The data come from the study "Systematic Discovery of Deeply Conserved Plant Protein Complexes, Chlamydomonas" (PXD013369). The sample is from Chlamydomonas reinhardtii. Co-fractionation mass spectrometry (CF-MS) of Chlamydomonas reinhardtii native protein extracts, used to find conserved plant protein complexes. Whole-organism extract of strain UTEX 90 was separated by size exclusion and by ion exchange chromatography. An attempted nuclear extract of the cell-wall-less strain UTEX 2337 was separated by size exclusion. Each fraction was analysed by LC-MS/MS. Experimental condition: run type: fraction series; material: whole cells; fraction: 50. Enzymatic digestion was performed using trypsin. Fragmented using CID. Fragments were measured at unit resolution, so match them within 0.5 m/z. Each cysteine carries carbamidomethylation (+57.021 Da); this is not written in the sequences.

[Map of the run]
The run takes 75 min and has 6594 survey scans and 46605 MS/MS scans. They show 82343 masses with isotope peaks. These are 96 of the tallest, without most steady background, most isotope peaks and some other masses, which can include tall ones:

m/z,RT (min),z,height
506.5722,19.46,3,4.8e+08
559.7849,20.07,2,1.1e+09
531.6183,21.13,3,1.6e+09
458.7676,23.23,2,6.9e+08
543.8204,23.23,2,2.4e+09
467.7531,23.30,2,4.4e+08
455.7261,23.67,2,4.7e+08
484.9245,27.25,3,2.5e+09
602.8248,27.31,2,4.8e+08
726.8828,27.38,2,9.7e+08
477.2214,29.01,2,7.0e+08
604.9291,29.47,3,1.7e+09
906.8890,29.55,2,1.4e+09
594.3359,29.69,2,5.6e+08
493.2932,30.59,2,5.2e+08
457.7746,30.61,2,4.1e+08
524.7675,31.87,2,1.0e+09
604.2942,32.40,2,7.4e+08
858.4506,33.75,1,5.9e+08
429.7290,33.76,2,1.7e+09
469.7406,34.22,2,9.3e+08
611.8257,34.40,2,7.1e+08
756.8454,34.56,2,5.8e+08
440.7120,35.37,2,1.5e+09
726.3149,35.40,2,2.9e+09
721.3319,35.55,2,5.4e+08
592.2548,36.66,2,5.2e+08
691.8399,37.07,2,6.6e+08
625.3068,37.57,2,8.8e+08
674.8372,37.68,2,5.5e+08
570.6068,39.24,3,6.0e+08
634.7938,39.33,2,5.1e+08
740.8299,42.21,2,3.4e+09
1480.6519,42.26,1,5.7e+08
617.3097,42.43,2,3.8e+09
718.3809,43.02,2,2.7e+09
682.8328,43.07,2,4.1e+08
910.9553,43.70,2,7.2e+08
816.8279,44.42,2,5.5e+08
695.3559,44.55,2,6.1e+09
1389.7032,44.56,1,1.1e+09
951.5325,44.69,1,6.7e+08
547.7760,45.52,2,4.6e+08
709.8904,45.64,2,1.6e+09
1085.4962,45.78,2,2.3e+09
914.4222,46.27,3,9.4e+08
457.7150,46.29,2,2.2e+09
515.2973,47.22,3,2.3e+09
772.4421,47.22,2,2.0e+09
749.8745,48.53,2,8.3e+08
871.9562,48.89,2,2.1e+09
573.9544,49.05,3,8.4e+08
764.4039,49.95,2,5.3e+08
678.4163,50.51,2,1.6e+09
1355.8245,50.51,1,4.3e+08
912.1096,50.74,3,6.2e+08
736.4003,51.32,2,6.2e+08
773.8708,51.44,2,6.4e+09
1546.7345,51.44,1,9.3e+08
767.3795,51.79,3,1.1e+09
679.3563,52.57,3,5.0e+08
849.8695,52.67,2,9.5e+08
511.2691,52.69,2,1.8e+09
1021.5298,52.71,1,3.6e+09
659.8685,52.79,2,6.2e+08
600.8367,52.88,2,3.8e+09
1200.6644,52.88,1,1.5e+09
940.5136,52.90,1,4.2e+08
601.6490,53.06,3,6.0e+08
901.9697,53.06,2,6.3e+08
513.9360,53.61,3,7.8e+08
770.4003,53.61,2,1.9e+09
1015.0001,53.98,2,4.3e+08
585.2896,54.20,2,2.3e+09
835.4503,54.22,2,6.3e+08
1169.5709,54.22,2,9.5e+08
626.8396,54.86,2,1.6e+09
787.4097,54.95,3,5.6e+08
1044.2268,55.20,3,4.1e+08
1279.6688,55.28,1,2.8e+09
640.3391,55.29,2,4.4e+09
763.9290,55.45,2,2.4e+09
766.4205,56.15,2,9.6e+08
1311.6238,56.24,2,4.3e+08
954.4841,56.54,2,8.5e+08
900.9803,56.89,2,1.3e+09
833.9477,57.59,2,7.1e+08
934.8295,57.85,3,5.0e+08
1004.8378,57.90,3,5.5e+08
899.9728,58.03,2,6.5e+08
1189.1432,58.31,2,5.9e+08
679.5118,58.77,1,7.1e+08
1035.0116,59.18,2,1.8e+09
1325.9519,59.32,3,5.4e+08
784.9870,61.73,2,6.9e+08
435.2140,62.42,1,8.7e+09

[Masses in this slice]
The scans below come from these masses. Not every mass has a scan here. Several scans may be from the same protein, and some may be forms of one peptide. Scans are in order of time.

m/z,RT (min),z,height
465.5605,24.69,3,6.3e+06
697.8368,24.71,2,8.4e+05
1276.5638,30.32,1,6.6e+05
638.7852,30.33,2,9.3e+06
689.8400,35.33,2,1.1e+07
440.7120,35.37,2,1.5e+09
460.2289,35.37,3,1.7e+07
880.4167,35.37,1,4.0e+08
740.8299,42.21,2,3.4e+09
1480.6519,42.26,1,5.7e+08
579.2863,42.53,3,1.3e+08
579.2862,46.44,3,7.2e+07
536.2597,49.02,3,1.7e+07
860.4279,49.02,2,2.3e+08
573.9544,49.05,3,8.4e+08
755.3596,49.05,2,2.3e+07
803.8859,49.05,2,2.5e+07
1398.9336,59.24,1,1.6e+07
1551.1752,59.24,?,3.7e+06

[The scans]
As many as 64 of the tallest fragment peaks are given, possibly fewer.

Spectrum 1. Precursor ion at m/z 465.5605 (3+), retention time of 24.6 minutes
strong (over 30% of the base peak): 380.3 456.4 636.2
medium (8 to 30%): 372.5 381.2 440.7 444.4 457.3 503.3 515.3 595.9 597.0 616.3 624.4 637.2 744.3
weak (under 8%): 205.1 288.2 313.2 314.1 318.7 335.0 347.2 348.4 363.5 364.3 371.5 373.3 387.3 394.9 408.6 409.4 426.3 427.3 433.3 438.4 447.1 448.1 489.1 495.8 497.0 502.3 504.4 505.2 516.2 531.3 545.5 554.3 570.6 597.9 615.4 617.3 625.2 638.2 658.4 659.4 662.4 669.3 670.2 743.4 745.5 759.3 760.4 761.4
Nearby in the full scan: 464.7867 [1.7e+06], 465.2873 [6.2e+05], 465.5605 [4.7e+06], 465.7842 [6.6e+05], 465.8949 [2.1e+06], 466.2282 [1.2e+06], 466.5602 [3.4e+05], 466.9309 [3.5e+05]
Shortlist:
  FGCRDPM[Oxidation]QVLR (confidence 0.99)
Source protein: Ribulose bisphosphate carboxylase small subunit, chloroplastic 2 (RBCS2, P08475) (or a close relative)
Peak assignments: b(2) (205.1), y(2) (288.2), y(6)²⁺ (380.3), y(3) (387.3), b(7)²⁺ (440.7), b(4)-H2O (503.3), b(4)-H2O isotope (504.4), y(4) (515.3), y(4) isotope (516.2), y(9)²⁺ (595.9), y(10)²⁺ (624.4), b(5) (636.2), b(5) isotope (637.2), y(5) (662.4), y(6) (759.3)

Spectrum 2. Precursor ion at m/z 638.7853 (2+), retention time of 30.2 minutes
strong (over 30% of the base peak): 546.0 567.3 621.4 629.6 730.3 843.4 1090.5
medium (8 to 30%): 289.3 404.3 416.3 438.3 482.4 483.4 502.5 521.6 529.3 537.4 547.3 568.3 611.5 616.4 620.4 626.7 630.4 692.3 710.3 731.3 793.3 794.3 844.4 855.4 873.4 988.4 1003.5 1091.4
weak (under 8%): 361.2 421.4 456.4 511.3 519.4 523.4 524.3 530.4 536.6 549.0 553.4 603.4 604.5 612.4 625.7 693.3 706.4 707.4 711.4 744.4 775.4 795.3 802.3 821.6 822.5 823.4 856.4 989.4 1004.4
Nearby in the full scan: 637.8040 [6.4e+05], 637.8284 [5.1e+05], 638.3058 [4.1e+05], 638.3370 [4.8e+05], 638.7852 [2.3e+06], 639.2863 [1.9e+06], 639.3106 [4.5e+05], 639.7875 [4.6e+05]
Shortlist:
  SVSCLYYDNR (confidence 0.99)
Source protein: Ribulose bisphosphate carboxylase small subunit, chloroplastic 2 (RBCS2, P08475) (or a close relative)
Peak assignments: y(2) (289.3), y(3) (404.3), b(4)-H2O (416.3), y(7)²⁺ (502.5), a(5) (519.4), b(5)-H2O (529.3), b(5)-H2O isotope (530.4), y(8)²⁺ (546.0), b(5) (547.3), y(4) (567.3), y(4) isotope (568.3), parent-H2O²⁺ (629.6), b(6)-H2O (692.3), b(6)-H2O isotope (693.3), b(6) (710.3), b(6) isotope (711.4), y(5) (730.3), y(5) isotope (731.3), y(6) (843.4), y(6) isotope (844.4), b(7)-H2O (855.4), b(7) (873.4), b(8) (988.4), b(8) isotope (989.4), y(7) (1003.5), y(7) isotope (1004.4), y(8) (1090.5), y(8) isotope (1091.4)

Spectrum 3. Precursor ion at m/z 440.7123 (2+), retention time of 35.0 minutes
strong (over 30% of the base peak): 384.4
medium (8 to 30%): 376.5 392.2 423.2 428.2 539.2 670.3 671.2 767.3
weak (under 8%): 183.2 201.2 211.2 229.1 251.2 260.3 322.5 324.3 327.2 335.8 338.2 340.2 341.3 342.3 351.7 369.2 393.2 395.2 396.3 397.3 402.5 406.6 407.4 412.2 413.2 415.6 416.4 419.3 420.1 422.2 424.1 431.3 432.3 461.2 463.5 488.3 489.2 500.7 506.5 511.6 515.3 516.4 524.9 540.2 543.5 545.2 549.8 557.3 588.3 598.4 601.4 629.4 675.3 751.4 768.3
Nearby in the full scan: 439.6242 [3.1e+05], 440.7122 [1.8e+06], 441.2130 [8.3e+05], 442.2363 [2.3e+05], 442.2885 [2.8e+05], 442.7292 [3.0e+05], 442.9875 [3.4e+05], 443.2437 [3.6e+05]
Shortlist:
  LPMFGCR (confidence 0.95)
Source protein: Ribulose bisphosphate carboxylase small subunit, chloroplastic 2 (RBCS2, P08475) (or a close relative)
Peak assignments: a(2) (183.2), b(2) (211.2), b(3) (342.3), y(6)²⁺ (384.4), y(3) (392.2), y(3) isotope (393.2), b(4) (489.2), y(4) (539.2), y(4) isotope (540.2), y(5) (670.3), y(5) isotope (671.2), y(6) (767.3), y(6) isotope (768.3)

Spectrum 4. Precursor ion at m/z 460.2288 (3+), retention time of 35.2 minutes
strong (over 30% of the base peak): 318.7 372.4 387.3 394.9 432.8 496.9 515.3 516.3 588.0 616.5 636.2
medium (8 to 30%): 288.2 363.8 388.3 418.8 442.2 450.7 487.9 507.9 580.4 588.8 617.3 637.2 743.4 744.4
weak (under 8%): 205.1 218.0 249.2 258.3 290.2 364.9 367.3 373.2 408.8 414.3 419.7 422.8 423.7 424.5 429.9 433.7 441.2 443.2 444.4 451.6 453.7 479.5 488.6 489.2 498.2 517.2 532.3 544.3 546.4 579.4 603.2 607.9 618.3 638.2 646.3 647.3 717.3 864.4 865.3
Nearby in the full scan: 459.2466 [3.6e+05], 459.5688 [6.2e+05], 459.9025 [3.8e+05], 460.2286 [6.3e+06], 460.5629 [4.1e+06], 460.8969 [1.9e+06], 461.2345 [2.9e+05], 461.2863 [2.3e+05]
Relative to scan 1, this peptide measures about 16.00 Da lighter. The peaks in common include scan 1's b(2), b(5), y(2), y(3) and y(4). Moved by the same mass, divided by the ion's charge: scan 1's b(7)²⁺ to 432.8, y(5) to 646.3, y(6) to 743.4, y(6)²⁺ to 372.4, y(9)²⁺ to 588.0.
Shortlist:
  FGCRDPMQVLR (confidence 0.99)
Source protein: Ribulose bisphosphate carboxylase small subunit, chloroplastic 2 (RBCS2, P08475) (or a close relative)
Peak assignments: b(2) (205.1), y(2) (288.2), b(5)²⁺ (318.7), b(6)²⁺ (367.3), y(6)²⁺ (372.4), y(3) (387.3), y(3) isotope (388.3), y(7)²⁺ (429.9), b(7)²⁺ (432.8), b(8)-H2O²⁺ (487.9), b(8)²⁺ (496.9), y(4)-NH3 (498.2), y(8)²⁺ (507.9), y(4) (515.3), y(4) isotope (516.3), b(9)²⁺ (546.4), y(9)²⁺ (588.0), y(10)²⁺ (616.5), b(5) (636.2), b(5) isotope (637.2), y(5) (646.3), y(5) isotope (647.3), y(6) (743.4), y(6) isotope (744.4), b(7) (864.4), b(7) isotope (865.3)

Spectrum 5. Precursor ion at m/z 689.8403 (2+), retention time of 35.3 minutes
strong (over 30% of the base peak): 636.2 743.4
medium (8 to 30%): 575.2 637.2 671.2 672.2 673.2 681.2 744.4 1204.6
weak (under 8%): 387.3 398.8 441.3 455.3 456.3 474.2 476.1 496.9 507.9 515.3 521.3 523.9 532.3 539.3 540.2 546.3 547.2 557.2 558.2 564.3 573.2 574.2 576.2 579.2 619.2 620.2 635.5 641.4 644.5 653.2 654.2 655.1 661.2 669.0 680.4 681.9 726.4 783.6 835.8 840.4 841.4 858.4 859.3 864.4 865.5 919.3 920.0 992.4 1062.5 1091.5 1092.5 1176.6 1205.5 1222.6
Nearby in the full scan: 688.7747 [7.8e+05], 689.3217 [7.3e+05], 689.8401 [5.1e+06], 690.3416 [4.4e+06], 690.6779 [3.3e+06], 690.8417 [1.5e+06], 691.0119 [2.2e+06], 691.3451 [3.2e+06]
The same neutral mass as scan 4, at another charge and at about the same time. Recurring here: scan 4's b(5), b(7), y(4) and y(6).
Shortlist:
  FGCRDPMQVLR (confidence 0.99)
Source protein: Ribulose bisphosphate carboxylase small subunit, chloroplastic 2 (RBCS2, P08475) (or a close relative)
Peak assignments: y(4) (515.3), b(4) (521.3), b(5)-NH3 (619.2), b(5)-NH3 isotope (620.2), b(5) (636.2), b(5) isotope (637.2), y(6)-NH3 (726.4), y(6) (743.4), y(6) isotope (744.4), y(7)-H2O (840.4), y(7) (858.4), y(7) isotope (859.3), b(7) (864.4), b(7) isotope (865.5), b(8) (992.4), b(9) (1091.5), b(9) isotope (1092.5), a(10) (1176.6), b(10) (1204.6), b(10) isotope (1205.5)

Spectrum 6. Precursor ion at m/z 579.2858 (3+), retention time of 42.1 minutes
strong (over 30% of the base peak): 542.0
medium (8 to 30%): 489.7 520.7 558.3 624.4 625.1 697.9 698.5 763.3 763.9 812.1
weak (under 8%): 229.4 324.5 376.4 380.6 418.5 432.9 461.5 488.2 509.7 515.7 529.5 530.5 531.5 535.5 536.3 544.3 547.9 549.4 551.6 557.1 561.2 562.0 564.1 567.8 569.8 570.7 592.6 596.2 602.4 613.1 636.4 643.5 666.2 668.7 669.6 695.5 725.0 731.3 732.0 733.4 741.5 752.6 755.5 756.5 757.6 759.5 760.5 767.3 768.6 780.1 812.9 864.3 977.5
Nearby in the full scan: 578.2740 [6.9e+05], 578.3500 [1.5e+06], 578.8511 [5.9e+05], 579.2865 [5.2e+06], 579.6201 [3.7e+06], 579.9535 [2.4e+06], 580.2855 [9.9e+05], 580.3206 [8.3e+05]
Shortlist:
  LPMFGCRDPM[Oxidation]QVLR (confidence 0.99)
Source protein: Ribulose bisphosphate carboxylase small subunit, chloroplastic 2 (RBCS2, P08475) (or a close relative)
Peak assignments: b(8)²⁺ (489.7), y(8)²⁺ (515.7), y(13)³⁺ (542.0), y(10)²⁺ (624.4), y(11)²⁺ (697.9), y(6) (759.5), y(6) isotope (760.5), y(12)²⁺ (763.3), y(13)²⁺ (812.1)

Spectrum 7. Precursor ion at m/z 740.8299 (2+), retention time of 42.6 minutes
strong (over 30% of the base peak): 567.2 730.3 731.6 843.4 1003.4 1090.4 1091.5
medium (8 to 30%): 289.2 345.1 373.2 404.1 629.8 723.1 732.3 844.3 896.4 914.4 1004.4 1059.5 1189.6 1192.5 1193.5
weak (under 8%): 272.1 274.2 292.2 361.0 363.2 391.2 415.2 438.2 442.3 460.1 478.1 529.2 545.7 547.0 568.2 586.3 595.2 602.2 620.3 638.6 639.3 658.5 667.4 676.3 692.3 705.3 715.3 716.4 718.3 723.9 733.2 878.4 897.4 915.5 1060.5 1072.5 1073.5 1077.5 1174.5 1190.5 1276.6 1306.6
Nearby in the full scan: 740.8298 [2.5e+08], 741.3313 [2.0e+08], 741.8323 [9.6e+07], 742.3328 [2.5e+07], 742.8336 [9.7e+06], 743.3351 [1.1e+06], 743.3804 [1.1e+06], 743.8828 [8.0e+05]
Against scan 2, the neutral mass is about 204.09 Da heavier. The peaks in common include that scan's y(2), y(3), y(4), y(5), y(6), y(7), y(8) and y(8)²⁺. Shifted by that mass: scan 2's b(6) to 914.4 (b(8) here), b(7) to 1077.5 (b(9) here), b(8) to 1192.5 (b(10) here).
Shortlist:
  FGSVSCLYYDNR (confidence 0.99)
Source protein: Ribulose bisphosphate carboxylase small subunit, chloroplastic 2 (RBCS2, P08475) (or a close relative)
Peak assignments: y(2)-NH3 (272.1), b(3)-H2O (274.2), y(2) (289.2), b(3) (292.2), a(4) (363.2), b(4)-H2O (373.2), b(4) (391.2), y(3) (404.1), b(5)-H2O (460.1), b(5) (478.1), y(8)²⁺ (545.7), y(4) (567.2), y(4) isotope (568.2), b(6)-H2O (620.3), y(10)-H2O²⁺ (629.8), y(11)²⁺ (667.4), y(5) (730.3), parent-H2O²⁺ (731.6), y(6) (843.4), y(6) isotope (844.3), b(8)-H2O (896.4), b(8) (914.4), b(8) isotope (915.5), y(7) (1003.4), y(7) isotope (1004.4), b(9)-H2O (1059.5), b(9)-H2O isotope (1060.5), y(8)-H2O (1072.5), b(9) (1077.5), y(8) (1090.4), y(8) isotope (1091.5), b(10)-H2O (1174.5), y(9) (1189.6), y(9) isotope (1190.5), b(10) (1192.5), b(10) isotope (1193.5), y(10) (1276.6), b(11) (1306.6)

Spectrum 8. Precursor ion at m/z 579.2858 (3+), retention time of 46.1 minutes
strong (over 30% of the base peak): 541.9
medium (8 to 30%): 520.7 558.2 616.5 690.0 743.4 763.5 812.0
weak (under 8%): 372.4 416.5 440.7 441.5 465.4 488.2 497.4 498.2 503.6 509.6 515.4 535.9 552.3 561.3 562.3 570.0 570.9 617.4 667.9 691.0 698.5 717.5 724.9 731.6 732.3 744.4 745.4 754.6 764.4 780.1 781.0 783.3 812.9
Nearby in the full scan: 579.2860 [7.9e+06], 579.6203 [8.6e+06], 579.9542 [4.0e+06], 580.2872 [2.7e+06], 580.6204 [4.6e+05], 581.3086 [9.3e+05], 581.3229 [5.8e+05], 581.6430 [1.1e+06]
Same precursor as scan 6, but 4 min later. A modification may sit on another residue here, which would move the fragments between the two sites. Recurring here: scan 6's y(12)²⁺, y(13)²⁺ and y(13)³⁺.
Shortlist:
  LPM[Oxidation]FGCRDPMQVLR (confidence 0.99)
Source protein: Ribulose bisphosphate carboxylase small subunit, chloroplastic 2 (RBCS2, P08475) (or a close relative)
Peak assignments: y(4) (515.4), y(13)³⁺ (541.9), y(10)²⁺ (616.5), y(11)²⁺ (690.0), y(6) (743.4), y(6) isotope (744.4), y(12)²⁺ (763.5), y(13)²⁺ (812.0)

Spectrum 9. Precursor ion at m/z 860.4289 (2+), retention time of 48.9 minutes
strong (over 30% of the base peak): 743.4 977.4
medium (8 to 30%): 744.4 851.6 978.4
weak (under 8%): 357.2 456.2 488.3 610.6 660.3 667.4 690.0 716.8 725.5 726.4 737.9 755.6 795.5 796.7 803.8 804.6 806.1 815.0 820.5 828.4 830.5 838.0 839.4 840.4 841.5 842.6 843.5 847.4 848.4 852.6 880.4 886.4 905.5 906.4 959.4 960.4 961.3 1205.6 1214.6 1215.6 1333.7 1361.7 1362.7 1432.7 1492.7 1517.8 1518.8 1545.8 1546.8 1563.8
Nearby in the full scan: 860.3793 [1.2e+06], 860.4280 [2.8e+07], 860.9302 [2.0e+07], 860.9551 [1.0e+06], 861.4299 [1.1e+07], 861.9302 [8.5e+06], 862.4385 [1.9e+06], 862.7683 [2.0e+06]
Against scan 6, the neutral mass is about 15.99 Da lighter. Shifted by that mass, divided by the ion's charge: that scan's y(6) to 743.4, y(11)²⁺ to 690.0, y(12)²⁺ to 755.6.
Shortlist:
  LPMFGCRDPMQVLR (confidence 0.99)
Source protein: Ribulose bisphosphate carboxylase small subunit, chloroplastic 2 (RBCS2, P08475) (or a close relative)
Peak assignments: y(11)²⁺ (690.0), y(6)-NH3 (726.4), y(6) (743.4), y(6) isotope (744.4), y(12)²⁺ (755.6), y(7)-H2O (840.4), parent-H2O²⁺ (851.6), b(8)-H2O (959.4), b(8)-NH3 (960.4), b(8)-NH3 isotope (961.3), b(8) (977.4), b(8) isotope (978.4), y(10)-NH3 (1214.6), y(10)-NH3 isotope (1215.6), b(11) (1333.7), y(11)-NH3 (1361.7), y(11)-NH3 isotope (1362.7), b(13) (1545.8), b(13) isotope (1546.8)

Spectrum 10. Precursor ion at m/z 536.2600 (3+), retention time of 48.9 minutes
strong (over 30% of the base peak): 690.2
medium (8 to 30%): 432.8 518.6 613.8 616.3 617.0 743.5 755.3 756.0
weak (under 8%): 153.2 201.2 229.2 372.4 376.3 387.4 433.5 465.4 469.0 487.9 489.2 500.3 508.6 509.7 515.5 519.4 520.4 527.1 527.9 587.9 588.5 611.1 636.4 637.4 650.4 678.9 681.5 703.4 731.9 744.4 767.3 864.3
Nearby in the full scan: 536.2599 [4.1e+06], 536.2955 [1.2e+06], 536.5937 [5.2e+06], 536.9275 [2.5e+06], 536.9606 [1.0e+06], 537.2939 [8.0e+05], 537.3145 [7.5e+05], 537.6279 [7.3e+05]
Against scan 9, this peptide measures about 113.09 Da lighter. The two peak together, so the shorter may have broken off the longer in the ion source. Recurring here: scan 9's y(6), y(11)²⁺ and y(12)²⁺.
Shortlist:
  PMFGCRDPMQVLR (confidence 0.99)
Source protein: Ribulose bisphosphate carboxylase small subunit, chloroplastic 2 (RBCS2, P08475) (or a close relative)
Peak assignments: a(2) (201.2), b(2) (229.2), y(6)²⁺ (372.4), b(7)²⁺ (432.8), y(4) (515.5), y(10)²⁺ (616.3), y(11)²⁺ (690.2), y(6) (743.5), y(6) isotope (744.4), y(12)²⁺ (755.3)

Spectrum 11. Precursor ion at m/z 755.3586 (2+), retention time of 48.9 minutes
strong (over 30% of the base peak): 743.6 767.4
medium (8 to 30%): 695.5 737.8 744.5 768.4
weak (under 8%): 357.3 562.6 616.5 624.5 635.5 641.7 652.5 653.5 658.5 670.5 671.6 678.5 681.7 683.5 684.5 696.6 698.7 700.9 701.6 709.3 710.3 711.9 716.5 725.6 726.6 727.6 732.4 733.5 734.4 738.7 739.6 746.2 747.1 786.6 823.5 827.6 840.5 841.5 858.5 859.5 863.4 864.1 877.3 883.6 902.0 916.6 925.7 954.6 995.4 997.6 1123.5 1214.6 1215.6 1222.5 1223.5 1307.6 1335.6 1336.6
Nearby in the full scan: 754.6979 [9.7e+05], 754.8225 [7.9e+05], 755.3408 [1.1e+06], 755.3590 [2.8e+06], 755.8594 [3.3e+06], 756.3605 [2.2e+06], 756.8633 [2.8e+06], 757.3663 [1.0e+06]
Against scan 5, this peptide measures about 131.04 Da heavier. The peaks in common include that scan's y(6) and y(7). Moved by the same mass: that scan's b(5) to 767.4 (b(6) here), b(7) to 995.4 (b(8) here), b(8) to 1123.5 (b(9) here), b(9) to 1222.5 (b(10) here), b(10) to 1335.6 (b(11) here).
Shortlist:
  MFGCRDPMQVLR (confidence 0.99)
Source protein: Ribulose bisphosphate carboxylase small subunit, chloroplastic 2 (RBCS2, P08475) (or a close relative)
Peak assignments: y(6) (743.6), y(6) isotope (744.5), b(6) (767.4), b(6) isotope (768.4), y(7)-H2O (840.5), y(7) (858.5), y(7) isotope (859.5), b(8) (995.4), b(9) (1123.5), y(10)-NH3 (1214.6), y(10)-NH3 isotope (1215.6), b(10) (1222.5), b(10) isotope (1223.5), a(11) (1307.6), b(11) (1335.6), b(11) isotope (1336.6)

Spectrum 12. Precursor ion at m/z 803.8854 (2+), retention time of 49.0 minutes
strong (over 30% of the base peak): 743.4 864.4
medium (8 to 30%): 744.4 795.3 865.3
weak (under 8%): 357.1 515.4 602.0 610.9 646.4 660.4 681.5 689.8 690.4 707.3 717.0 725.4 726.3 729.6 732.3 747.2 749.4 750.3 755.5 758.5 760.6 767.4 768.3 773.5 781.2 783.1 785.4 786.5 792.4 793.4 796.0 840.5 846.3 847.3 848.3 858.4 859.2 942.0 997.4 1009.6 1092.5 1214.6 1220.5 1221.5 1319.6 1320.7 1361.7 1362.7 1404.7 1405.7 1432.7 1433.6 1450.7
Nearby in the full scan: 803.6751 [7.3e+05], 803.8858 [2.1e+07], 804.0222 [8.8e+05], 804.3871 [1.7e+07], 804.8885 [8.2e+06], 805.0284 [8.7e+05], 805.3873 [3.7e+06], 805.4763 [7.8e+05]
Relative to scan 11, this peptide measures about 97.05 Da heavier. The two peak together, so the shorter may have broken off the longer in the ion source. Recurring here: scan 11's y(6) and y(7). Shifted by that mass: scan 11's b(6) to 864.4 (b(7) here), b(9) to 1220.5 (b(10) here), b(10) to 1319.6 (b(11) here), b(11) to 1432.7 (b(12) here).
Shortlist:
  PMFGCRDPMQVLR (confidence 0.99)
Source protein: Ribulose bisphosphate carboxylase small subunit, chloroplastic 2 (RBCS2, P08475) (or a close relative)
Peak assignments: b(10)²⁺ (610.9), b(11)²⁺ (660.4), y(6)-NH3 (726.3), y(6) (743.4), y(6) isotope (744.4), b(6) (749.4), b(6) isotope (750.3), b(7)-NH3 (847.3), b(7)-NH3 isotope (848.3), y(7) (858.4), y(7) isotope (859.2), b(7) (864.4), b(7) isotope (865.3), y(10)-NH3 (1214.6), b(10) (1220.5), b(10) isotope (1221.5), b(11) (1319.6), b(11) isotope (1320.7), y(11)-NH3 (1361.7), y(11)-NH3 isotope (1362.7), b(12) (1432.7), b(12) isotope (1433.6)

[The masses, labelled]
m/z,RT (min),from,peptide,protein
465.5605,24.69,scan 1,FGCRDPM[Oxidation]QVLR,RBCS2 (or a close relative)
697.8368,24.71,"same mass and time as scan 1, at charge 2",FGCRDPM[Oxidation]QVLR,RBCS2 (or a close relative)
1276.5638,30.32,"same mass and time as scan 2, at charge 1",SVSCLYYDNR,RBCS2 (or a close relative)
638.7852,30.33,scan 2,SVSCLYYDNR,RBCS2 (or a close relative)
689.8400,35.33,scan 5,FGCRDPMQVLR,RBCS2 (or a close relative)
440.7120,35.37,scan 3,LPMFGCR,RBCS2 (or a close relative)
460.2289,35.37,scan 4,FGCRDPMQVLR,RBCS2 (or a close relative)
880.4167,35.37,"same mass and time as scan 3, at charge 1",LPMFGCR,RBCS2 (or a close relative)
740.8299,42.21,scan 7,FGSVSCLYYDNR,RBCS2 (or a close relative)
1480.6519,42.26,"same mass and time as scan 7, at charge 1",FGSVSCLYYDNR,RBCS2 (or a close relative)
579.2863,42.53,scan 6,LPMFGCRDPM[Oxidation]QVLR,RBCS2 (or a close relative)
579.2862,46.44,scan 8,LPM[Oxidation]FGCRDPMQVLR,RBCS2 (or a close relative)
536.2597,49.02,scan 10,PMFGCRDPMQVLR,RBCS2 (or a close relative)
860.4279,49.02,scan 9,LPMFGCRDPMQVLR,RBCS2 (or a close relative)
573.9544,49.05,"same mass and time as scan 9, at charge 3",LPMFGCRDPMQVLR,RBCS2 (or a close relative)
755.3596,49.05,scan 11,MFGCRDPMQVLR,RBCS2 (or a close relative)
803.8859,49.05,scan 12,PMFGCRDPMQVLR,RBCS2 (or a close relative)
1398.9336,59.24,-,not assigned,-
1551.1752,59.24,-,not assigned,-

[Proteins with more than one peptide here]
- Scans 1, 2, 3, 4, 5, 6, 7, 8, 9, 10, 11 and 12: 7 peptides of Ribulose bisphosphate carboxylase small subunit, chloroplastic 2 (RBCS2, P08475). These scans cover residues 105-116 and 123-136 of its 185 residues. Each could also come from a close relative.